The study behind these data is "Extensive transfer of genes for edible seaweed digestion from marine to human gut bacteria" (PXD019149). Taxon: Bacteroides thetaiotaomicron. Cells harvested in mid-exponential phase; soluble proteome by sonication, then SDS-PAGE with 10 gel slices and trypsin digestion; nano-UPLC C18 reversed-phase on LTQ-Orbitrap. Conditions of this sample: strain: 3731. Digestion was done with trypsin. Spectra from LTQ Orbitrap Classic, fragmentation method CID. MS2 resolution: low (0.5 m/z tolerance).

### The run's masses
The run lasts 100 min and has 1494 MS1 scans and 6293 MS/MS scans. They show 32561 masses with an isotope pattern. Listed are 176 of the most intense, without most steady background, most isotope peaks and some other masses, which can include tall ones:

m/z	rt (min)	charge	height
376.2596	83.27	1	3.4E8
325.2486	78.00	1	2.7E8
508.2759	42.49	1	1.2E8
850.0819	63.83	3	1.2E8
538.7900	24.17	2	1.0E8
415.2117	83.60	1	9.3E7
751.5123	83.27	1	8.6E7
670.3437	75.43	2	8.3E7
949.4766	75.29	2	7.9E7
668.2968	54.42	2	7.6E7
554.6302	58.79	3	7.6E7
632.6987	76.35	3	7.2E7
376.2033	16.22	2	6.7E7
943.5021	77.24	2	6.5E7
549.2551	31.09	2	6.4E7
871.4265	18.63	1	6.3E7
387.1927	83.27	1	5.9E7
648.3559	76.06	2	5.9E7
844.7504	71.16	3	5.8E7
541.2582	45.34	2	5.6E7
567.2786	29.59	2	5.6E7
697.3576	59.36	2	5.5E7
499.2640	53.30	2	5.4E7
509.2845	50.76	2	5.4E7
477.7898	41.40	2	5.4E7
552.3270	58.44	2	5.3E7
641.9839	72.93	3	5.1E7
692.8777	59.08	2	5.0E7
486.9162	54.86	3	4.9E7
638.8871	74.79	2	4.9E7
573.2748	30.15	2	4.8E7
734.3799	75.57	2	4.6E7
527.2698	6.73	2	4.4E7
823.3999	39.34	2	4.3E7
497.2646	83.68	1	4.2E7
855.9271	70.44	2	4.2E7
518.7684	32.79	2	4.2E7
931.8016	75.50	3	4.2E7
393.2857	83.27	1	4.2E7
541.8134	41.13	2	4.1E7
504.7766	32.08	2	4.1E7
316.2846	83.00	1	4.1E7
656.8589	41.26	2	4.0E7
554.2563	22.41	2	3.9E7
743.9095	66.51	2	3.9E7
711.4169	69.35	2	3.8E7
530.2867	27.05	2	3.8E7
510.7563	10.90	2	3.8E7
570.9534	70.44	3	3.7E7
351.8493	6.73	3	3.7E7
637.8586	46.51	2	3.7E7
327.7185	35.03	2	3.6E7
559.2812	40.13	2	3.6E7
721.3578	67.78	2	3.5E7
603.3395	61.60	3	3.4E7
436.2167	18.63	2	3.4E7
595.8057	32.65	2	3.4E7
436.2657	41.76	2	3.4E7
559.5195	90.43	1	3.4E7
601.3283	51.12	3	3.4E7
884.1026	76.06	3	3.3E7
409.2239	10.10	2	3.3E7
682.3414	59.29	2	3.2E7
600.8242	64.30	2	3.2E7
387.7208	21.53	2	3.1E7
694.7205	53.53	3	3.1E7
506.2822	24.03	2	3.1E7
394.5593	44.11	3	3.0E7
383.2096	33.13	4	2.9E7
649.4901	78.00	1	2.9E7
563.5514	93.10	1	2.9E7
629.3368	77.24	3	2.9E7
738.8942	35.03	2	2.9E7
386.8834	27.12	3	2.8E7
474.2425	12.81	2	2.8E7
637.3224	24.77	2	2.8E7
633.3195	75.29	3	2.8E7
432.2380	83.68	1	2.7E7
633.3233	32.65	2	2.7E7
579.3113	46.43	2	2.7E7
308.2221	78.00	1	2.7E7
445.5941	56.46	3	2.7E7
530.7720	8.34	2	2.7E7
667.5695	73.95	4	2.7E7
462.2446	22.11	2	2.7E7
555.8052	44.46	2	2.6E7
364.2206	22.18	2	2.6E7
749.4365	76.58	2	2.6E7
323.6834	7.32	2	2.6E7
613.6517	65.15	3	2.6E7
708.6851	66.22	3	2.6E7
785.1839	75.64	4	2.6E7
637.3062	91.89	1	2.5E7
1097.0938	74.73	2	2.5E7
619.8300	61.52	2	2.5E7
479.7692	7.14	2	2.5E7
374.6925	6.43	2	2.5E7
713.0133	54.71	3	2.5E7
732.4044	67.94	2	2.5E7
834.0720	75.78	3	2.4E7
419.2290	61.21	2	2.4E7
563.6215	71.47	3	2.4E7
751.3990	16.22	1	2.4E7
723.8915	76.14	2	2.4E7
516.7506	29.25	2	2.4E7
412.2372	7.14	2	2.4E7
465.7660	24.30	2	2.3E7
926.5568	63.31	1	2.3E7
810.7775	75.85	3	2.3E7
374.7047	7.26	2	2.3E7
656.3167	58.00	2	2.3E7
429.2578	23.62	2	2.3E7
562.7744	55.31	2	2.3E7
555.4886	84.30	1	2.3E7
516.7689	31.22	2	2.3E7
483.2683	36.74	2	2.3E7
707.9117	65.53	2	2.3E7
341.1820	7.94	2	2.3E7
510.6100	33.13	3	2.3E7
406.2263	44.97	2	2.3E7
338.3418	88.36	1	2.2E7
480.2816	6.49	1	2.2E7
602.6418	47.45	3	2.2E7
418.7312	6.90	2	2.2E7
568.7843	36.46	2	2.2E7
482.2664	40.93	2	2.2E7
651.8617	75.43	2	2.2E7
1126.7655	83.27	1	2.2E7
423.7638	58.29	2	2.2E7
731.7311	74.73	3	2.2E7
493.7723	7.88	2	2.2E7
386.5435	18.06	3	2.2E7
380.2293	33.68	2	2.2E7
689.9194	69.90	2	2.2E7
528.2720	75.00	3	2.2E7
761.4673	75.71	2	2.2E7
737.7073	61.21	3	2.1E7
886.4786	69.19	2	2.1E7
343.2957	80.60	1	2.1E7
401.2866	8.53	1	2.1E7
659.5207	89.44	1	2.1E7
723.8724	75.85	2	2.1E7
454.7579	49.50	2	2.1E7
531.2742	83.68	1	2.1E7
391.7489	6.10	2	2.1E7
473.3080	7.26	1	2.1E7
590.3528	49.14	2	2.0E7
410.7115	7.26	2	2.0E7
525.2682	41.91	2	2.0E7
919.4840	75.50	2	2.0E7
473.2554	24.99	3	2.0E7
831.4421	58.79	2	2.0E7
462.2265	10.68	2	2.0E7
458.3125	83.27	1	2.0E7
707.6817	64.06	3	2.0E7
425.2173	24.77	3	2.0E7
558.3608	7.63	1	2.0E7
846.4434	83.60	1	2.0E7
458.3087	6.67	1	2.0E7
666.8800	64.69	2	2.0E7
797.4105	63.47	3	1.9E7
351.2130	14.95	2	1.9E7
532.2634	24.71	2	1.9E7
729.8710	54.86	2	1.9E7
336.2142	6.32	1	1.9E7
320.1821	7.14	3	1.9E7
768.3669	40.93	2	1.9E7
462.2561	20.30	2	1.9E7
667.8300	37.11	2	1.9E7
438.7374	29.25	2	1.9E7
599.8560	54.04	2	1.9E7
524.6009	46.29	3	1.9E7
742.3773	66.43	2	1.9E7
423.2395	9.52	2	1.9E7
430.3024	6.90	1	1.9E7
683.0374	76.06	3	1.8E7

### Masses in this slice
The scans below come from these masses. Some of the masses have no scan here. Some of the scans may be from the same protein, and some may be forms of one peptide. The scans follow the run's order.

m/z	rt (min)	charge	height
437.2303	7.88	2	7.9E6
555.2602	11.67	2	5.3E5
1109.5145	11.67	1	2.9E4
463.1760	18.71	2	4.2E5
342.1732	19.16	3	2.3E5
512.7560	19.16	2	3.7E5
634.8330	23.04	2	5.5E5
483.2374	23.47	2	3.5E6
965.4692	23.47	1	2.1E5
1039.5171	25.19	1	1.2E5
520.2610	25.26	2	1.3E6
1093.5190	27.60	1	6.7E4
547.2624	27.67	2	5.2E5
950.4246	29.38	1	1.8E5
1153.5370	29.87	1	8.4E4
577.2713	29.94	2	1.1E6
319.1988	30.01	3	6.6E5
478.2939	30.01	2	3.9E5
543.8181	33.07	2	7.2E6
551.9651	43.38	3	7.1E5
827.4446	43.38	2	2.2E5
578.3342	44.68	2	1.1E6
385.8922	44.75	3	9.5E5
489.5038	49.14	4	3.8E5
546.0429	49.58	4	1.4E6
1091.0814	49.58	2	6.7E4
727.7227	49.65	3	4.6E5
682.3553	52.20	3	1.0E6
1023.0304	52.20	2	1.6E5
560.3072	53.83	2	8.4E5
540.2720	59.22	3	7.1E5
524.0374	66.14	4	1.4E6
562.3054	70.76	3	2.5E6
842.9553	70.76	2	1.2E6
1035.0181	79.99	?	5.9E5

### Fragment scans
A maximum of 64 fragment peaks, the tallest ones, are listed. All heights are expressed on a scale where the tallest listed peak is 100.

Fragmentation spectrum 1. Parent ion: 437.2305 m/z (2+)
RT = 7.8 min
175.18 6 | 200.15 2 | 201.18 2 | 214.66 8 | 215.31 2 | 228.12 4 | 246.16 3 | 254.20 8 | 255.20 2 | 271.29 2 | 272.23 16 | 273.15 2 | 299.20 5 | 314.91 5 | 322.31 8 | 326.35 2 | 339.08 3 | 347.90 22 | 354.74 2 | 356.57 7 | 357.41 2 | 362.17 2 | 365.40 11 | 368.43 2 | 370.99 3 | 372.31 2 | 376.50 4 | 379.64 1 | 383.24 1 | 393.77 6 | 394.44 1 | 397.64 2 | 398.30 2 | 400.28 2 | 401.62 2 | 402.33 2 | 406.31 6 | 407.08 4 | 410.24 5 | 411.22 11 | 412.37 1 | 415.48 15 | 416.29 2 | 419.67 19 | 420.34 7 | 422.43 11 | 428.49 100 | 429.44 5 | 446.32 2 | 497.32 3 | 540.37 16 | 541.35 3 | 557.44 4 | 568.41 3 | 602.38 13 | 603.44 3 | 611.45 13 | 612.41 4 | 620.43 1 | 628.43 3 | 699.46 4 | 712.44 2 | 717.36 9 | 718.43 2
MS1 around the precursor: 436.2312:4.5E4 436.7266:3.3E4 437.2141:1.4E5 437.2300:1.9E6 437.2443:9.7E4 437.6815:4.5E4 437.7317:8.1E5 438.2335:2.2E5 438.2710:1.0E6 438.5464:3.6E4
Proposed peptides: no confident match

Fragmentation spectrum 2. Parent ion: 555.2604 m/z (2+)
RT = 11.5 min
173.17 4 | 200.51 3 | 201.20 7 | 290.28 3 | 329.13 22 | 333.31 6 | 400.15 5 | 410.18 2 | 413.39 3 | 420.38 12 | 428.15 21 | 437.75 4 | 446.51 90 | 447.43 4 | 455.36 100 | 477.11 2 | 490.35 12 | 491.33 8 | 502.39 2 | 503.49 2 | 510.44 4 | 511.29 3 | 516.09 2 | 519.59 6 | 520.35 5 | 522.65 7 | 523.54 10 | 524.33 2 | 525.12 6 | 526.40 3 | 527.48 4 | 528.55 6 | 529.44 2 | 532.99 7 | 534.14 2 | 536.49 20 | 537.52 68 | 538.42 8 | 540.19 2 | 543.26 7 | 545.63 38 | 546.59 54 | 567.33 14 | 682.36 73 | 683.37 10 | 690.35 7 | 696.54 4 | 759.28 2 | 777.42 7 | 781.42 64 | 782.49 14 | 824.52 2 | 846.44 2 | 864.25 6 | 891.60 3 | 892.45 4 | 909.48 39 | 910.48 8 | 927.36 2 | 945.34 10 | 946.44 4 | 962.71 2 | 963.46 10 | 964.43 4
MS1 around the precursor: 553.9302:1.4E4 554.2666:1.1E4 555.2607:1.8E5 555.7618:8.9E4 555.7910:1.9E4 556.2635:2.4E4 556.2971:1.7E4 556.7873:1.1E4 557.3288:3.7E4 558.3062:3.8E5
Proposed peptides:
#1 AEQVDM(+15.99)SSVK (prob. 99%)
From: Uncharacterized protein (ERS852511_05116, A0A174VBJ1)
Matched peaks:
a2	173.17
b2	201.20
b3	329.13
y3	333.31
b4-H2O	410.18
y4	420.38
b4	428.15
y8-H2O++	446.51
y8++	455.36
b5	543.26
parent-H2O++	546.59
y5	567.33
y6	682.36
y6 13C	683.37
b6	690.35
b7-H2O	759.28
b7	777.42
y7	781.42
y7 13C	782.49
b8-H2O	846.44
y8-NH3	892.45
y8	909.48
y8 13C	910.48
b9-H2O	945.34
b9	963.46
b9 13C	964.43

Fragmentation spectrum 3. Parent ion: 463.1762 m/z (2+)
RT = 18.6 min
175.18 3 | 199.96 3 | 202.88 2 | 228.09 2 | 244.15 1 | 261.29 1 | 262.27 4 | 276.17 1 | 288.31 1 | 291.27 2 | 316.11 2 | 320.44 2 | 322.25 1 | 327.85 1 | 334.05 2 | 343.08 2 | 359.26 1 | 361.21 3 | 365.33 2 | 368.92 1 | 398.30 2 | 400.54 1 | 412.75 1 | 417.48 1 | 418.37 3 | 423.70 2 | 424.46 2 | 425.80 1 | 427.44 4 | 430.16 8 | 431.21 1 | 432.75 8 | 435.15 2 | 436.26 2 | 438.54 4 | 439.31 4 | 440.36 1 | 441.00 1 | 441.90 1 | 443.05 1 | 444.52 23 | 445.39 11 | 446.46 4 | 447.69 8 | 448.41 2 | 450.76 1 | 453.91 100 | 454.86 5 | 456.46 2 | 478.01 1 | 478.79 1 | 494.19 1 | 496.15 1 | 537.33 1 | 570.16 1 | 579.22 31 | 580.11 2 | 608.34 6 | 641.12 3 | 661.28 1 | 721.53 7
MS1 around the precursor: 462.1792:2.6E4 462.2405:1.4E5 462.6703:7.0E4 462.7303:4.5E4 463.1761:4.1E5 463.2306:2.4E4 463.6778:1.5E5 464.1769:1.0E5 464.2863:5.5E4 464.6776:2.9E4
Proposed peptides: none found

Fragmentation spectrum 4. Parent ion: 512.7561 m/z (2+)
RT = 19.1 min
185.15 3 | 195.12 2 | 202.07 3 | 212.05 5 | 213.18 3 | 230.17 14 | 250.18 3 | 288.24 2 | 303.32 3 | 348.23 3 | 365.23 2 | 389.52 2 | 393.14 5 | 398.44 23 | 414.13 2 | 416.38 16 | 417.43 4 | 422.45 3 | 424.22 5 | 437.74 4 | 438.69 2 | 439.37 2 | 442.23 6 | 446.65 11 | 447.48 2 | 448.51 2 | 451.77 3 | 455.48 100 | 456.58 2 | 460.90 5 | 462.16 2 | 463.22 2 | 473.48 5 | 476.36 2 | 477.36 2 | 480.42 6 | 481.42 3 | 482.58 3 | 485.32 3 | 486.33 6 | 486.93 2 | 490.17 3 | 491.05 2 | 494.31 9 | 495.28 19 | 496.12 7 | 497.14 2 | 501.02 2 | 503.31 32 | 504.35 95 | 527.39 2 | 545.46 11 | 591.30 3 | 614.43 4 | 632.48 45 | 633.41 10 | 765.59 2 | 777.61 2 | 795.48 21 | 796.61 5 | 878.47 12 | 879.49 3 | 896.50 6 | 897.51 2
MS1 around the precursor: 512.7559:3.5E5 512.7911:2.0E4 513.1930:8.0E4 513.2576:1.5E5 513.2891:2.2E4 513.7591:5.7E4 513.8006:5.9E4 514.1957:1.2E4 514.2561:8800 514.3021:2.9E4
Proposed peptides:
#1 DNYSELRK (prob. 99%)
From: thioredoxin-dependent peroxiredoxin (bcp, A0A0N7IAH4)
Matched peaks:
a2	202.07
b2-H2O	212.05
b2	230.17
y2	303.32
a3	365.23
b3	393.14
y6++ or y3-H2O	398.44
y3	416.38
y3 13C	417.43
y7++	455.48
b4-H2O	462.16
parent-H2O++	503.31
y4-H2O	527.39
y4	545.46
b5-H2O	591.30
y5-H2O	614.43
y5	632.48
y5 13C	633.41
y6	795.48
y6 13C	796.61
b7	878.47
b7 13C	879.49

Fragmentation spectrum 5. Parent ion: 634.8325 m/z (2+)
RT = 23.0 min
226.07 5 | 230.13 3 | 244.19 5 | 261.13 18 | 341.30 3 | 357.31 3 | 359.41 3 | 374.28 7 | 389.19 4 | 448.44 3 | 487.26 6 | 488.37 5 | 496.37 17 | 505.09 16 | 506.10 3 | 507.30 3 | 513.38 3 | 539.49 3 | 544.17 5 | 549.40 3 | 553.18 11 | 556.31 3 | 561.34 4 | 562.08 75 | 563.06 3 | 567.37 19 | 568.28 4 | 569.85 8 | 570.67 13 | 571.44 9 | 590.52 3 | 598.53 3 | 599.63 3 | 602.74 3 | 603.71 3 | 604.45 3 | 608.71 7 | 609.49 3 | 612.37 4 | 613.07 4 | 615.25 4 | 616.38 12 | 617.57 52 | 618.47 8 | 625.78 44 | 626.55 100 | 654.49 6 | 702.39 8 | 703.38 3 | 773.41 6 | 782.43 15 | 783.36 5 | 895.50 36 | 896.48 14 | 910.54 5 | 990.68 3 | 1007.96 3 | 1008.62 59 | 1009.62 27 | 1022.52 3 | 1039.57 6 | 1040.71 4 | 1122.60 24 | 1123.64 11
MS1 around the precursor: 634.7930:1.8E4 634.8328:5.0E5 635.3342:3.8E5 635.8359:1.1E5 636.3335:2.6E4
Proposed peptides:
#1 TKEHASQILNQ (prob. 99%)
From: thioredoxin-dependent peroxiredoxin (bcp, A0A0N7IAH4)
Matched peaks:
b2	230.13
y2-NH3	244.19
y2	261.13
b3-H2O	341.30
y3-NH3	357.31
y3	374.28
y4	487.26
b4	496.37
b9++	505.09
b5-H2O	549.40
b10++	562.08
b5	567.37
b5 13C	568.28
parent-H2O++	625.78
b6	654.49
y6	702.39
y6 13C	703.38
y7	773.41
b7	782.43
b7 13C	783.36
b8	895.50
b8 13C	896.48
y8	910.54
b9	1008.62
b9 13C	1009.62
y9-NH3	1022.52
y9	1039.57
y9 13C	1040.71
b10	1122.60
b10 13C	1123.64

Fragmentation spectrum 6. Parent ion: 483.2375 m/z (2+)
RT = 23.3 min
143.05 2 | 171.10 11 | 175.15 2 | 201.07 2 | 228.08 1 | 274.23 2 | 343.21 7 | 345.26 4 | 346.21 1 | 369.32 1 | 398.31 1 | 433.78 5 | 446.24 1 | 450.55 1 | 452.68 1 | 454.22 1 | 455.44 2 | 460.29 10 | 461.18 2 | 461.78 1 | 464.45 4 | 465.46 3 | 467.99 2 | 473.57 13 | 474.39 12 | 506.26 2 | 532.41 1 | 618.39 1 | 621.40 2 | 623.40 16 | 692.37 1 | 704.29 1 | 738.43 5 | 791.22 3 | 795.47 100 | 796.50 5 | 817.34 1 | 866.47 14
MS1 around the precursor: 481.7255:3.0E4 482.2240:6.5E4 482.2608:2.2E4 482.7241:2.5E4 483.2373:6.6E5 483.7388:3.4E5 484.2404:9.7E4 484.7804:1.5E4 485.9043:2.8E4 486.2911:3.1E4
Proposed peptides:
#1 VAGDYDAVR (prob. 99%)
From: Lactoylglutathione lyase (DW011_10615, A0A415M1H7)
Matched peaks:
a2	143.05
b2	171.10
y1	175.15
y2	274.23
b4	343.21
y3	345.26
y8++	433.78
y4	460.29
y4 13C	461.18
b5	506.26
y5	623.40
b7	692.37
y6	738.43
y7	795.47
y7 13C	796.50
y8	866.47

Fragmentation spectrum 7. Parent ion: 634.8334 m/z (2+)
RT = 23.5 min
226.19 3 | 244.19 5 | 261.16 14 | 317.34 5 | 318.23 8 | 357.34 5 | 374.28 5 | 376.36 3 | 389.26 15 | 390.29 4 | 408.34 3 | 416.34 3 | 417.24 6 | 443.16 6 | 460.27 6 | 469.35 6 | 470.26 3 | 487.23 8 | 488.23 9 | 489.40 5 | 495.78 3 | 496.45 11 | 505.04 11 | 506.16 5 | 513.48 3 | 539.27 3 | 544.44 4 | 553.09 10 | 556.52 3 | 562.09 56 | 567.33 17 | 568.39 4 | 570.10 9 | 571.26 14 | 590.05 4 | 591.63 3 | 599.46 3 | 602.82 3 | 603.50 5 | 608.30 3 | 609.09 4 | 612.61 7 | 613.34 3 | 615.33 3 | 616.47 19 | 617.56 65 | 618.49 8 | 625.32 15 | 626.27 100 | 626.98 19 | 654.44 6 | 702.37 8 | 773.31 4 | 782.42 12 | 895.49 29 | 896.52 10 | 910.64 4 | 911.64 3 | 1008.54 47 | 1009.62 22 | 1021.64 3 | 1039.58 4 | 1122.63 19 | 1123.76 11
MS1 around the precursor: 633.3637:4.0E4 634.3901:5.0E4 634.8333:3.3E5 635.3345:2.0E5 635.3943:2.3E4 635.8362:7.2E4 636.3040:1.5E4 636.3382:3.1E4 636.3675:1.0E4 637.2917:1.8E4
Same precursor as scan 5. The peaks in common include scan 5's b10, b10++, y2, y3, y4, y6, y8 and y9.
Proposed peptides:
#1 TKEHASQILNQ (prob. 99%)
From: thioredoxin-dependent peroxiredoxin (bcp, A0A0N7IAH4)
Matched peaks:
y2-NH3	244.19
y2	261.16
y3	374.28
y4-H2O	469.35
y4	487.23
b9++	505.04
b10++	562.09
b5	567.33
b5 13C	568.39
y5	615.33
parent-H2O++	626.27
b6	654.44
y6	702.37
b7	782.42
b8	895.49
b8 13C	896.52
y8	910.64
y8 13C	911.64
b9	1008.54
b9 13C	1009.62
y9-H2O	1021.64
y9	1039.58
b10	1122.63
b10 13C	1123.76

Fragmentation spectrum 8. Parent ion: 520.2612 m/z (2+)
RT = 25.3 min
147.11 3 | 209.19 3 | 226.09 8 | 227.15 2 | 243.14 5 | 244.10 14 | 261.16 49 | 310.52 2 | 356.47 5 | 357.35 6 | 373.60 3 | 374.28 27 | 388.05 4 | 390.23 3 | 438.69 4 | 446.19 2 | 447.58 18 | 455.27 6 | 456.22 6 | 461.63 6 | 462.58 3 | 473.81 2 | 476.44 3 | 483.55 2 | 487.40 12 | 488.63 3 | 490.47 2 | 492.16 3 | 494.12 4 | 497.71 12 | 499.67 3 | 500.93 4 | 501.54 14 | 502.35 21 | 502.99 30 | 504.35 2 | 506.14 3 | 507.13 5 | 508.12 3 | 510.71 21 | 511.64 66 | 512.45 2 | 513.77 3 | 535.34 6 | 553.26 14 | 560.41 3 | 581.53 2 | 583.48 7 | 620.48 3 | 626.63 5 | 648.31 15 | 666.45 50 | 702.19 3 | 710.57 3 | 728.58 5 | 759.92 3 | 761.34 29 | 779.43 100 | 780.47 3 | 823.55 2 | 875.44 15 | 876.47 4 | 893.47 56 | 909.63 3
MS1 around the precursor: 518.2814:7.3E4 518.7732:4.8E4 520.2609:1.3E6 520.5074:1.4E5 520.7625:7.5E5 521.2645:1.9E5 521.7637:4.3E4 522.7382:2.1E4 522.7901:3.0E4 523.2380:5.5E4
Against scan 5, this peptide measures about 229.14 Da lighter. Recurring here: scan 5's y2, y3 and y4. Shifted by that mass: that scan's b7 to 553.26 (b5 here), b8 to 666.45 (b6 here), b9 to 779.43 (b7 here), b10 to 893.47 (b8 here).
Proposed peptides:
#1 EHASQILNQ (prob. 99%)
From: thioredoxin-dependent peroxiredoxin (bcp, A0A0N7IAH4)
Matched peaks:
y1	147.11
y2-H2O	243.14
y2-NH3	244.10
y2	261.16
y3	374.28
y4	487.40
parent-H2O++	511.64
b5-H2O	535.34
b5	553.26
b6-H2O	648.31
b6	666.45
b7-H2O	761.34
b7	779.43
b7 13C	780.47
b8-H2O	875.44
b8	893.47

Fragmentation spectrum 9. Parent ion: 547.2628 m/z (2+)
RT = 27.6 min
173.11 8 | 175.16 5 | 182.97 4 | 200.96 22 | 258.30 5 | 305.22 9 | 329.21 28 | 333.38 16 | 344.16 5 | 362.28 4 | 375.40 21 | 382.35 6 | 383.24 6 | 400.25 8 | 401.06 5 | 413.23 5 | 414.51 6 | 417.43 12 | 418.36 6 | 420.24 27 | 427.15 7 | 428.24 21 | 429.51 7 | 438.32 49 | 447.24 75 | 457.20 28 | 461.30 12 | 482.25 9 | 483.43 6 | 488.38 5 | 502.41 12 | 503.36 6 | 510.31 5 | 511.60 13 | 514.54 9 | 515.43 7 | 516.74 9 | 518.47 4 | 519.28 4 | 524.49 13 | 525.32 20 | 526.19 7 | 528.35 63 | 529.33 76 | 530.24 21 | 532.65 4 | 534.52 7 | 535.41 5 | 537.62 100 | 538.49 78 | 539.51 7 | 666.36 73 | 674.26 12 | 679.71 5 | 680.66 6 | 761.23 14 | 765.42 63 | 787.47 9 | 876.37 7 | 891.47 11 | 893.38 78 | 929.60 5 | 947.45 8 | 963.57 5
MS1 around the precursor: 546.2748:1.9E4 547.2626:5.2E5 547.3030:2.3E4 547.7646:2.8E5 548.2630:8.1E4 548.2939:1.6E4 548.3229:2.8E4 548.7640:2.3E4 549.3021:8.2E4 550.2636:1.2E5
Compared with scan 2, this peptide measures about 16.00 Da lighter. Shared peaks include that scan's b2, b3, b4 and y4. Moved by the same mass: that scan's b6 to 674.26, b7 to 761.23, b9 to 947.45, y6 to 666.36, y7 to 765.42.
Proposed peptides:
#1 AEQVDMSSVK (prob. 99%)
From: Uncharacterized protein (ERS852511_05116, A0A174VBJ1)
Matched peaks:
a2	173.11
b2	200.96
b3	329.21
a4	400.25
y4	420.24
b4	428.24
y8++	447.24
b5-H2O	525.32
y6	666.36
b6	674.26
b7	761.23
y7	765.42
y8-NH3	876.37
y8	893.38
b9	947.45

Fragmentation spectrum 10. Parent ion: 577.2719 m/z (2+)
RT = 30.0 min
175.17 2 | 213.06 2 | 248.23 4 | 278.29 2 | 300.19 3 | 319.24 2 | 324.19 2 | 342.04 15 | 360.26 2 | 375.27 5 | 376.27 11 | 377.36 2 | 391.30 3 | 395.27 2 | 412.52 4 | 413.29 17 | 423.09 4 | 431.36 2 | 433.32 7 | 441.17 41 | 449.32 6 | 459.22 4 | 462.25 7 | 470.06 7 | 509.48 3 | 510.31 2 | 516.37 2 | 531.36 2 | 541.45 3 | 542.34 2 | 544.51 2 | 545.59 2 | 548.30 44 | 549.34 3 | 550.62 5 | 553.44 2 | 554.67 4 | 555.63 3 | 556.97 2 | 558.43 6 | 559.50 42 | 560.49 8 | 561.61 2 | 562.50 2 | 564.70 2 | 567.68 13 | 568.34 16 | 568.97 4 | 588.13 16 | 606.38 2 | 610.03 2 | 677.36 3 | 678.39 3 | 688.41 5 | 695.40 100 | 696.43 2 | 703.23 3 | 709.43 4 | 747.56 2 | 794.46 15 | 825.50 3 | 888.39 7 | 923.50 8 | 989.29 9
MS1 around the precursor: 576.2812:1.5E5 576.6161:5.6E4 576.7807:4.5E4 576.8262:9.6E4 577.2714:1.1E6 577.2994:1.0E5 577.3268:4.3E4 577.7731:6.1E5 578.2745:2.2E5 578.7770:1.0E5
Proposed peptides:
#1 ETEVFDNATK (prob. 99%)
From: Uncharacterized protein (ERS852511_05116, A0A174VBJ1)
Matched peaks:
b2-H2O	213.06
y2	248.23
y3	319.24
b3-H2O	342.04
b3	360.26
y4	433.32
b4-H2O	441.17
b4	459.22
y8++	462.25
y5	548.30
y5 13C	549.34
parent-H2O++	568.34
b5	606.38
y6-H2O	677.36
y6-NH3	678.39
y6	695.40
y6 13C	696.43
y7	794.46
b8-H2O	888.39
y8	923.50

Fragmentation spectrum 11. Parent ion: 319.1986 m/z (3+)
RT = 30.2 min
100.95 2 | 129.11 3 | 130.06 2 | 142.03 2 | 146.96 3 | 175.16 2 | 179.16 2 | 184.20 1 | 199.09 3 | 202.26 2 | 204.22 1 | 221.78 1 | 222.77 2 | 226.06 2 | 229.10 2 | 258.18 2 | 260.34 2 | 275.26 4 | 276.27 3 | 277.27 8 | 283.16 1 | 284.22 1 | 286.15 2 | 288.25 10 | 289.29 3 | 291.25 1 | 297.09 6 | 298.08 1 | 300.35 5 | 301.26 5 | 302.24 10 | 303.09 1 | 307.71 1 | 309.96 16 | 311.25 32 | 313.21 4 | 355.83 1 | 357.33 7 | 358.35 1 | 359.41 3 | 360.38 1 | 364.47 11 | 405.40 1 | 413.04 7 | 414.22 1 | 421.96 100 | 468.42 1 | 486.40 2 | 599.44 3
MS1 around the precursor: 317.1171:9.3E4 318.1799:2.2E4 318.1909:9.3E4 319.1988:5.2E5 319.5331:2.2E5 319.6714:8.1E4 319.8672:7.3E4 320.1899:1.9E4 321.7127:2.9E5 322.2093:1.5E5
Proposed peptides:
#1 IDKIEPLK (prob. 98%)
From: DUF4160 domain-containing protein (DW780_04940, A0A414HSH9)
Matched peaks:
y1-H2O	129.11
y6++	364.47
y7++	421.96

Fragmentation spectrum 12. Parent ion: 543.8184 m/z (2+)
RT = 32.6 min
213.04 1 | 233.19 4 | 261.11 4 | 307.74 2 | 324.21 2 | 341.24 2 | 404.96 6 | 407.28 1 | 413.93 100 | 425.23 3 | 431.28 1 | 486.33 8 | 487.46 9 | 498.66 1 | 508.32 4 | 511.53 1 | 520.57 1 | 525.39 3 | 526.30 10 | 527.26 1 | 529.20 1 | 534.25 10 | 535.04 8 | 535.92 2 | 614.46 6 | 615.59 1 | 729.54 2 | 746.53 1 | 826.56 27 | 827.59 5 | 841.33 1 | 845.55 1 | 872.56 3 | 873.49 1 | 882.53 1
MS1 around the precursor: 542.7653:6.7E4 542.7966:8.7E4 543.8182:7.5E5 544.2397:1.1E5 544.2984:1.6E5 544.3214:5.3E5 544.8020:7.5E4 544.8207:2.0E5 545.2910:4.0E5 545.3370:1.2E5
Proposed peptides: not identified

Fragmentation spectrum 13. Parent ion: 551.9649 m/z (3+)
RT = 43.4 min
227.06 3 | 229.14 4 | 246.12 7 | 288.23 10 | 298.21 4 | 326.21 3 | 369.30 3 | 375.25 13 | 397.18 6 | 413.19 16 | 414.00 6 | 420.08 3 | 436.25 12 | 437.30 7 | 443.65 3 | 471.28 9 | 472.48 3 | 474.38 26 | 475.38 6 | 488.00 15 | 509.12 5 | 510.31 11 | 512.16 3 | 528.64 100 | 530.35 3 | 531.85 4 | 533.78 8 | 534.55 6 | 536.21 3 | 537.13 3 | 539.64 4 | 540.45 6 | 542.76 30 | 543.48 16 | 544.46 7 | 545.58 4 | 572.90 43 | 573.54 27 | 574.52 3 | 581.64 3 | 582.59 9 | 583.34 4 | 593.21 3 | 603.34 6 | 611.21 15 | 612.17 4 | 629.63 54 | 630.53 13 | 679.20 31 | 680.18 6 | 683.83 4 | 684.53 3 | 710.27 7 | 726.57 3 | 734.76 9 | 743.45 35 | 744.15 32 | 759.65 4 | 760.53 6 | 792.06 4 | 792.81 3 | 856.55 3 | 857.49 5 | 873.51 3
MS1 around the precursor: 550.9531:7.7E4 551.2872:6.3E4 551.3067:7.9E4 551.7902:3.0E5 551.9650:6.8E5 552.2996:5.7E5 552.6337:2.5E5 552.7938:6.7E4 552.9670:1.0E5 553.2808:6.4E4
Proposed peptides:
#1 APEVLGINEKGEEIR (prob. 99%)
From: thioredoxin-dependent peroxiredoxin (bcp, A0A0N7IAH4)
Matched peaks:
y2	288.23
b3	298.21
b4	397.18
y8++	488.00
b5	510.31
y14+++	528.64
y10++	572.90
y5	603.34
y11++	629.63
y12++	679.20
y13++	743.45
y14++	792.06

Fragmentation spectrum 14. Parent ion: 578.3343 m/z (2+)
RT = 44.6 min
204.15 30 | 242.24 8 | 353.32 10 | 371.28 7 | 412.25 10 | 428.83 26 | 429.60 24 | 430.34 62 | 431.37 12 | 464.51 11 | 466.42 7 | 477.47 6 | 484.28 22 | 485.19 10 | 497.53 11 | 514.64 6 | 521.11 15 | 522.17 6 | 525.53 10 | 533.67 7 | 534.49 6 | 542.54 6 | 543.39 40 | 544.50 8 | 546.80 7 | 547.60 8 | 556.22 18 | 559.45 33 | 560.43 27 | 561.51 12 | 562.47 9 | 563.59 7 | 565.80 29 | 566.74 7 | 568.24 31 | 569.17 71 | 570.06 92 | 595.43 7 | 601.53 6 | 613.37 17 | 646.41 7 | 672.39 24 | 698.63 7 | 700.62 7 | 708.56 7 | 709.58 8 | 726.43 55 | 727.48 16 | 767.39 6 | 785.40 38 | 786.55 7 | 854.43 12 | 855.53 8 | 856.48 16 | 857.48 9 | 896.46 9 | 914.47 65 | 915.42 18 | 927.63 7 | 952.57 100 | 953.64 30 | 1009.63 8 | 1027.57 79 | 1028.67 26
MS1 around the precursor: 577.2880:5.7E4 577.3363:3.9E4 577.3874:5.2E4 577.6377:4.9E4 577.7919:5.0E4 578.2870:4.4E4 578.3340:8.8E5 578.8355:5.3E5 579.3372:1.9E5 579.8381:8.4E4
Proposed peptides:
#1 KLEIEIPEGK (prob. 99%)
From: Uncharacterized protein (ERS852557_01714, A0A174R9Q2)
Matched peaks:
y2	204.15
b2	242.24
b3-H2O	353.32
b3	371.28
y4-H2O or b7++	412.25
y4	430.34
y4 13C	431.37
b4-H2O	466.42
b4	484.28
y5	543.39
y5 13C	544.50
parent-H2O++	569.17
b5-H2O	595.43
b5	613.37
y6	672.39
b6-H2O	708.56
b6	726.43
b6 13C	727.48
y7-H2O	767.39
y7	785.40
y7 13C	786.55
y8-H2O	896.46
y8	914.47
y8 13C	915.42
b8	952.57
b8 13C	953.64
b9	1009.63
y9	1027.57
y9 13C	1028.67

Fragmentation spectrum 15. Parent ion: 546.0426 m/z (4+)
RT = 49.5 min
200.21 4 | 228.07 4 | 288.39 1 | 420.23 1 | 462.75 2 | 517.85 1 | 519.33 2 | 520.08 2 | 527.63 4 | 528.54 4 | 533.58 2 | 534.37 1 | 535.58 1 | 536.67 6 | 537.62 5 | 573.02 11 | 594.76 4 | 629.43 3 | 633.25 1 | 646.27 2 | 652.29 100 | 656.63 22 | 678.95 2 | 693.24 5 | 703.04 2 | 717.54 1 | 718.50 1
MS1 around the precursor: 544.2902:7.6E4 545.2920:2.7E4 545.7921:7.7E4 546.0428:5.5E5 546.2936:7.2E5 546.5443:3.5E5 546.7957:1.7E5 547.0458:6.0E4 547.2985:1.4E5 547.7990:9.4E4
Proposed peptides:
#1 NIGDKAPEVLGINEKGEEIR (prob. 90%)
From: thioredoxin-dependent peroxiredoxin (bcp, A0A0N7IAH4)
Matched peaks:
a2	200.21
b10++	519.33
y10++	573.02
y11++	629.43
y18+++	652.29

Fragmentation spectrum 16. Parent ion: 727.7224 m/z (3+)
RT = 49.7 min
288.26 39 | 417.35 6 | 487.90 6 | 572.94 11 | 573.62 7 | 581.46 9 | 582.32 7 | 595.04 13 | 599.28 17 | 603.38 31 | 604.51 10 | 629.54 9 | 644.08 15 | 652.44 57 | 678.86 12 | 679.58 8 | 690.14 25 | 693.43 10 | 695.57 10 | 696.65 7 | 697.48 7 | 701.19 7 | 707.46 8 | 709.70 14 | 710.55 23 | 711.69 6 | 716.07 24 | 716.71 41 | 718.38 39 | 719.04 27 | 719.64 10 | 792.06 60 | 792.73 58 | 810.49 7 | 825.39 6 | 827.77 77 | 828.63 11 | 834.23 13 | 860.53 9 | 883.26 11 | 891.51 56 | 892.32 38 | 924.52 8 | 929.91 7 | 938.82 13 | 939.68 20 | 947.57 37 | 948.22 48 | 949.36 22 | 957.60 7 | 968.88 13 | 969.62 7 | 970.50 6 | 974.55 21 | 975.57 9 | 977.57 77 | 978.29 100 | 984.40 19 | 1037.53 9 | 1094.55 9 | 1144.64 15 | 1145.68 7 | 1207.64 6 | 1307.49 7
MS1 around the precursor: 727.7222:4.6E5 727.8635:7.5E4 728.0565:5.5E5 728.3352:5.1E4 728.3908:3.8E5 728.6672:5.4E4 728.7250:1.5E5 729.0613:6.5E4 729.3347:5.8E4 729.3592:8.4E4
Relative to scan 13, the neutral mass is about 527.27 Da heavier. The peaks in common include that scan's y2, y5, y8++, y10++, y11++, y12++ and y14++. Moved by the same mass: scan 13's b3 to 825.39 (b8 here), b4 to 924.52 (b9 here), b5 to 1037.53 (b10 here).
Proposed peptides:
#1 NIGDKAPEVLGINEKGEEIR (prob. 99%)
From: thioredoxin-dependent peroxiredoxin (bcp, A0A0N7IAH4)
Matched peaks:
y2	288.26
y3	417.35
y8++	487.90
y10++	572.94
y16+++	595.04
b6	599.28
y5	603.38
y11++	629.54
y18+++ or b13-H2O++	652.44
y12++	678.86
y19+++	690.14
y14++	792.06
b8	825.39
y15++	827.77
y7	860.53
b17++ or y16-NH3++	883.26
y16++	891.51
b9	924.52
b18++	947.57
y8-NH3	957.60
y8	974.55
y8 13C	975.57
y18++	977.57
b10	1037.53
b11	1094.55
y10	1144.64
y10 13C	1145.68
b12	1207.64

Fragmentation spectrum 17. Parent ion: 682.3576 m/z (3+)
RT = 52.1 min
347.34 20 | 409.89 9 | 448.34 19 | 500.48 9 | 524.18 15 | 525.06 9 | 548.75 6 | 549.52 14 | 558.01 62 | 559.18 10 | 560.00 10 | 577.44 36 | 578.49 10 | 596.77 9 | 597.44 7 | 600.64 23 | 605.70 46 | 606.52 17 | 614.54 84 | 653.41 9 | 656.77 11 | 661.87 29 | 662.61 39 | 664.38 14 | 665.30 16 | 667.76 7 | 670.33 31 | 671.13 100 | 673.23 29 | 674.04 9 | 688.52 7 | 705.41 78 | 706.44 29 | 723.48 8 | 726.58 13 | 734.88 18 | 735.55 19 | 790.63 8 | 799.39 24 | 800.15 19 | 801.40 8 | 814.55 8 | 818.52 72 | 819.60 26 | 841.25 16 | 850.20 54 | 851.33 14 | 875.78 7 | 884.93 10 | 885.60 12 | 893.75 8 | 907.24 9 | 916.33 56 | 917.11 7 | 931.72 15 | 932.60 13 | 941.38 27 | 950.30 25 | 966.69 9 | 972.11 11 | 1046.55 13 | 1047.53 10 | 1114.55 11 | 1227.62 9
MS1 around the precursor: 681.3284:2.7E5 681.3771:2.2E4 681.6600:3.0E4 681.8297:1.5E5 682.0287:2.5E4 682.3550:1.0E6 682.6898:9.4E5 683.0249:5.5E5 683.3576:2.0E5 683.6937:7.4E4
Proposed peptides:
#1 LTANREEANDLLQETSLK (prob. 99%)
From: RNA polymerase ECF-type sigma factor (BT_1197, Q8A8H0)
Matched peaks:
y3	347.34
y7++	409.89
y4	448.34
b9++	500.48
y9++	524.18
b10-H2O++	548.75
b10++	558.01
y5	577.44
y5 13C	578.49
b11++	614.54
b12-H2O++	661.87
b12++	671.13
y6-NH3	688.52
y6	705.41
y6 13C	706.44
b13++	734.88
b14-H2O++	790.63
b14++	799.39
b7	814.55
y7	818.52
y7 13C	819.60
b15++	850.20
b16++	893.75
y16++	916.33
y8	931.72
b17++	950.30
y17++	966.69
y9	1046.55
y9 13C	1047.53
b10	1114.55
b11	1227.62

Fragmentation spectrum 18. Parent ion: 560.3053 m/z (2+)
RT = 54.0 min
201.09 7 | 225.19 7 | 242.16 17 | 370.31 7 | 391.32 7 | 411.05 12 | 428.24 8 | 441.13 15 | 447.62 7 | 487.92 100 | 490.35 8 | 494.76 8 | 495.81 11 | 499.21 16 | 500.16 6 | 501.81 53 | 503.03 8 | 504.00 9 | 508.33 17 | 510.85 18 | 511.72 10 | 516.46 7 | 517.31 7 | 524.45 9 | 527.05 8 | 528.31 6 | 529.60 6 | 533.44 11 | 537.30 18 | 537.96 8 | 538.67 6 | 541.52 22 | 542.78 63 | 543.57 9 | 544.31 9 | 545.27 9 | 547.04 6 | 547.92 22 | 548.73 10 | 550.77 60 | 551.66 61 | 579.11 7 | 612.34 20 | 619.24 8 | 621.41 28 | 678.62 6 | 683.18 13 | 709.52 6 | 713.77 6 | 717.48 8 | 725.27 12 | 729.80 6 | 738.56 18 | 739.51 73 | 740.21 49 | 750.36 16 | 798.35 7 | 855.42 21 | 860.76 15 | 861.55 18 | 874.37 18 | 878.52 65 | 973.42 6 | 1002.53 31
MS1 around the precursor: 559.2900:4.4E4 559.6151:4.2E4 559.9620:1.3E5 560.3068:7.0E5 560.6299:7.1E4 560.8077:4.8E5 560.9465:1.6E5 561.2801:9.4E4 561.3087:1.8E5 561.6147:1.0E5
Proposed peptides:
#1 LQQELKDFV (prob. 99%)
From: RNA polymerase ECF-type sigma factor (BT_1197, Q8A8H0)
Matched peaks:
b2-NH3	225.19
b2	242.16
b3	370.31
b7++	428.24
b4	499.21
b4 13C	500.16
b8++	501.81
y8++	504.00
y4	508.33
parent-H2O++	551.66
b5	612.34
y5	621.41
y6	750.36
b7	855.42
y7	878.52
b8	1002.53

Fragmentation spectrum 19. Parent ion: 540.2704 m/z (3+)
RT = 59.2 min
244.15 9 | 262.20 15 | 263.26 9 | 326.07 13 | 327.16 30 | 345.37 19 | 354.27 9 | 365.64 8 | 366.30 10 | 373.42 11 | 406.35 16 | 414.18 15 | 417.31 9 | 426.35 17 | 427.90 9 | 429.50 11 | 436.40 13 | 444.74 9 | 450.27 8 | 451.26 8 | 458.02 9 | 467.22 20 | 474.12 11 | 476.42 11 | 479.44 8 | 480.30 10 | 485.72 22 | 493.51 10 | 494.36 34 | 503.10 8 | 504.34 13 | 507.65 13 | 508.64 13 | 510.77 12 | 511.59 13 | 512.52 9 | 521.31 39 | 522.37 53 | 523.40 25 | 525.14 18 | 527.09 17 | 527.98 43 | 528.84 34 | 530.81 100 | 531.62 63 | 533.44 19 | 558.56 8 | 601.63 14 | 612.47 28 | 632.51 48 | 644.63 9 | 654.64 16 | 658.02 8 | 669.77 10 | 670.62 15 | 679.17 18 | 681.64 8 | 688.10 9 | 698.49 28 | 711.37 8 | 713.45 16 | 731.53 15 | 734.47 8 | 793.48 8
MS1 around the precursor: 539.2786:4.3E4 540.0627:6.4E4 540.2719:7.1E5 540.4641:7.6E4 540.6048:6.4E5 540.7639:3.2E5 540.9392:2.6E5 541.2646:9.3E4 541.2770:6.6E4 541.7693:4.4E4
Proposed peptides:
#1 FDHFNINVTNLER (prob. 70%)
From: Lactoylglutathione lyase (DW011_10615, A0A415M1H7), if the peptide is right
Matched peaks:
y6++	366.30
y3	417.31
b8++	494.36
y5	632.51
y11++	679.17
y6	731.53

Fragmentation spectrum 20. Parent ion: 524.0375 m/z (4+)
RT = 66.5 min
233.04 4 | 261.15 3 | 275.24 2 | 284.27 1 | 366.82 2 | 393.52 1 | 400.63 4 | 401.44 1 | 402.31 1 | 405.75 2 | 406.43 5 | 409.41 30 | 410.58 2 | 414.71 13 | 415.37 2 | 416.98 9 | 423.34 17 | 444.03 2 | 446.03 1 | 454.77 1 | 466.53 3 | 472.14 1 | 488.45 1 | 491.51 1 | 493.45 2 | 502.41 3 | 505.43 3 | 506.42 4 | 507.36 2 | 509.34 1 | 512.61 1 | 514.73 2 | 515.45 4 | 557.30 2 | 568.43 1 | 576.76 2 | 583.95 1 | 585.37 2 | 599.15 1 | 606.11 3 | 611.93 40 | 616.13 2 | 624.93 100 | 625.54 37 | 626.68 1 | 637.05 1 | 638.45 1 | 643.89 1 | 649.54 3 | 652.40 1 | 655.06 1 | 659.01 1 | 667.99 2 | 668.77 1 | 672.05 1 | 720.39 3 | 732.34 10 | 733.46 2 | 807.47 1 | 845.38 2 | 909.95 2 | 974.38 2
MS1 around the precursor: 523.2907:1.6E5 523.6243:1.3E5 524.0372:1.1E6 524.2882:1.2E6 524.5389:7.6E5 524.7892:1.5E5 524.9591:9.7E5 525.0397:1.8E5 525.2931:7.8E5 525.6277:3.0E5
Proposed peptides:
#1 FIDKNNLPFTLIADTDKK (prob. 99%)
From: thioredoxin-dependent peroxiredoxin (bcp, A0A0N7IAH4)
Matched peaks:
a2	233.04
b2	261.15
b6++	366.82
b7-H2O++ or b7-NH3++	414.71
y11+++	416.98
b7++	423.34
y16+++	611.93
y11++	624.93
b6	732.34
b6 13C	733.46
b7	845.38
b16++	909.95

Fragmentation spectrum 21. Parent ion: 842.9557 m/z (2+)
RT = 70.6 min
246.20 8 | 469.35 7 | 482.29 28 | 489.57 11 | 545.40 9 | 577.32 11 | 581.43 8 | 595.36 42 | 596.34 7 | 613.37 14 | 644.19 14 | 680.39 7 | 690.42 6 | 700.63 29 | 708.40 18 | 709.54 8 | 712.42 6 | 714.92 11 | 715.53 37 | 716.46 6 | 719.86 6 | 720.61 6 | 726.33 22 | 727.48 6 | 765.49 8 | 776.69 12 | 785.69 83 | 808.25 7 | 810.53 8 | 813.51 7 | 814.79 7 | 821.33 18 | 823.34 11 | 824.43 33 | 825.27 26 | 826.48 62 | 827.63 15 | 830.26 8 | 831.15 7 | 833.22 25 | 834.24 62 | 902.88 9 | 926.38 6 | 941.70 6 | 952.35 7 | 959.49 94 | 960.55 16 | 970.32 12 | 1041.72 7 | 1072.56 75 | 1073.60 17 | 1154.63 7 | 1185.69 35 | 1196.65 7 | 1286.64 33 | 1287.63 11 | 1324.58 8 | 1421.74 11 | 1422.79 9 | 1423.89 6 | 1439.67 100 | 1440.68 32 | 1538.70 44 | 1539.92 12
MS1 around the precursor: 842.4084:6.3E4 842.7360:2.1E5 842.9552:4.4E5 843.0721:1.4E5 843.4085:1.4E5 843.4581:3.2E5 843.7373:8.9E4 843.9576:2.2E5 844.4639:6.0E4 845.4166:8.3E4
Proposed peptides:
#1 N(+0.98)GILTLIDEPEKDVK (prob. 98%)
From: Uncharacterized protein (ERS852557_01714, A0A174R9Q2)
Matched peaks:
y2	246.20
b5-H2O	482.29
y4	489.57
b6-H2O	595.36
b6	613.37
y11++	644.19
y12++	700.63
b7-H2O	708.40
y6	715.53
y6 13C	716.46
b13++	720.61
b7	726.33
b7 13C	727.48
y14-H2O++	776.69
y14++	785.69
a8	813.51
b8-H2O	823.34
b8-NH3	824.43
parent-H2O++	834.24
b9-H2O	952.35
y8	959.49
y8 13C	960.55
b9	970.32
y9	1072.56
y9 13C	1073.60
y10	1185.69
b11	1196.65
y11	1286.64
y11 13C	1287.63
b12	1324.58
b13-H2O	1421.74
b13	1439.67
b13 13C	1440.68
b14	1538.70

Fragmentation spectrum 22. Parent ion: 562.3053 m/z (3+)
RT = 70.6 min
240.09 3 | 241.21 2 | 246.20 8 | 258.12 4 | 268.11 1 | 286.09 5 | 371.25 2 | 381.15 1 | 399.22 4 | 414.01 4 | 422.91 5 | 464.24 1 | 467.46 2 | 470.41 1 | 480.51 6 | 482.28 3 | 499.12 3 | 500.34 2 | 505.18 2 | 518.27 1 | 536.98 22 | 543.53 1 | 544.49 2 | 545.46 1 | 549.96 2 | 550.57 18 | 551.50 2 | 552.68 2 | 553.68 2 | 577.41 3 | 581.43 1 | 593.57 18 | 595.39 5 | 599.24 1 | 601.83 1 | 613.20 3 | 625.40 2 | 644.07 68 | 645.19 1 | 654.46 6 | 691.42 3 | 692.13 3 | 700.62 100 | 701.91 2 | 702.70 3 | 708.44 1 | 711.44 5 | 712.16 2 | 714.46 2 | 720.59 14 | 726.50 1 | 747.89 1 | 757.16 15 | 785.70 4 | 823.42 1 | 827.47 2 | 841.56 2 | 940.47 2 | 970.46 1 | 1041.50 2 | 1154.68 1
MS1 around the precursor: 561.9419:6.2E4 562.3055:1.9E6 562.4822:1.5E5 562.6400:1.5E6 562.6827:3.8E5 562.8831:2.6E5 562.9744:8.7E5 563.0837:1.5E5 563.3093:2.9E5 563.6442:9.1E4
Same neutral mass as scan 21, at another charge and at about the same time. The peaks in common include that scan's b6, b13++, y2, y11++, y12++ and y14++.
Proposed peptides:
#1 N(+0.98)GILTLIDEPEKDVK (prob. 98%)
From: Uncharacterized protein (ERS852557_01714, A0A174R9Q2)
Matched peaks:
y2	246.20
a3	258.12
b3	286.09
b4	399.22
y7++	422.91
y8++	480.51
b5-H2O	482.28
y9++	536.98
y10++	593.57
b6-H2O	595.39
b6	613.20
y11++	644.07
y12-H2O++	691.42
y12++	700.62
b13-H2O++	711.44
b13++	720.59
y13++	757.16
y14++	785.70

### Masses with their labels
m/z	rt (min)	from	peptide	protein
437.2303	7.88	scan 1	unknown	-
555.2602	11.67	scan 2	AEQVDM(+15.99)SSVK	Uncharacterized protein (A0A174VBJ1)
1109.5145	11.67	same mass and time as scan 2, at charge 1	AEQVDM(+15.99)SSVK	Uncharacterized protein (A0A174VBJ1)
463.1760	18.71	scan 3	unknown	-
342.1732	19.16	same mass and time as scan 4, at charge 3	DNYSELRK	bcp
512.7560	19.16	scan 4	DNYSELRK	bcp
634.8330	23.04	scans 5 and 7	TKEHASQILNQ	bcp
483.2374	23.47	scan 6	VAGDYDAVR	Lactoylglutathione lyase (A0A415M1H7)
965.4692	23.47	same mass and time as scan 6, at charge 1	VAGDYDAVR	Lactoylglutathione lyase (A0A415M1H7)
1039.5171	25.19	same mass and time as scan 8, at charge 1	EHASQILNQ	bcp
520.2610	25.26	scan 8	EHASQILNQ	bcp
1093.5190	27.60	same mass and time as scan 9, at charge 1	AEQVDMSSVK	Uncharacterized protein (A0A174VBJ1)
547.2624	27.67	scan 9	AEQVDMSSVK	Uncharacterized protein (A0A174VBJ1)
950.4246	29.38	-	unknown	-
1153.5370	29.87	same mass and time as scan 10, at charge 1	ETEVFDNATK	Uncharacterized protein (A0A174VBJ1)
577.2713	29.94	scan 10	ETEVFDNATK	Uncharacterized protein (A0A174VBJ1)
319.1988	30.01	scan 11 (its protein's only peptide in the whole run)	IDKIEPLK	DUF4160 domain-containing protein (A0A414HSH9) (rests on one peptide)
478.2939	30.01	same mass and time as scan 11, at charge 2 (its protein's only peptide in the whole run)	IDKIEPLK	DUF4160 domain-containing protein (A0A414HSH9) (rests on one peptide)
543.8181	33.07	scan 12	unknown	-
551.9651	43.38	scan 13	APEVLGINEKGEEIR	bcp
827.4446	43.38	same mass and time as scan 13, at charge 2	APEVLGINEKGEEIR	bcp
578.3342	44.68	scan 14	KLEIEIPEGK	Uncharacterized protein (A0A174R9Q2)
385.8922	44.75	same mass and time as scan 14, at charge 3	KLEIEIPEGK	Uncharacterized protein (A0A174R9Q2)
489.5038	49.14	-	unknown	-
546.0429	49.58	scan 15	NIGDKAPEVLGINEKGEEIR	bcp
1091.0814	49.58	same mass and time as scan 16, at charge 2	NIGDKAPEVLGINEKGEEIR	bcp
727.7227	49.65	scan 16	NIGDKAPEVLGINEKGEEIR	bcp
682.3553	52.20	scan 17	LTANREEANDLLQETSLK	RNA polymerase ECF-type sigma factor (Q8A8H0)
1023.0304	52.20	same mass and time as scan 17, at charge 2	LTANREEANDLLQETSLK	RNA polymerase ECF-type sigma factor (Q8A8H0)
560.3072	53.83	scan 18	LQQELKDFV	RNA polymerase ECF-type sigma factor (Q8A8H0)
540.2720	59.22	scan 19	FDHFNINVTNLER (uncertain)	Lactoylglutathione lyase (A0A415M1H7), if the peptide is right
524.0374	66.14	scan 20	FIDKNNLPFTLIADTDKK	bcp
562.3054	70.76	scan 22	N(+0.98)GILTLIDEPEKDVK	Uncharacterized protein (A0A174R9Q2)
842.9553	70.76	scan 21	N(+0.98)GILTLIDEPEKDVK	Uncharacterized protein (A0A174R9Q2)
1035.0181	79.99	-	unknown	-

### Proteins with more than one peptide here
- Scans 2, 9 and 10: 2 peptides of Uncharacterized protein (ERS852511_05116, A0A174VBJ1). These scans cover residues 18-27 and 145-154 of its 161 residues.
- Scans 4, 5, 7, 8, 13, 15, 16 and 20: 6 peptides of thioredoxin-dependent peroxiredoxin (bcp, A0A0N7IAH4). These scans cover residues 3-22, 53-60, 79-96 and 141-151 of its 151 residues.
- Scans 14, 21 and 22: 2 peptides of Uncharacterized protein (ERS852557_01714, A0A174R9Q2). These scans cover residues 5-14 and 20-34 of its 183 residues.
- Scans 17 and 18: 2 peptides of RNA polymerase ECF-type sigma factor (BT_1197, Q8A8H0). These scans cover residues 24-41 and 159-167 of its 167 residues.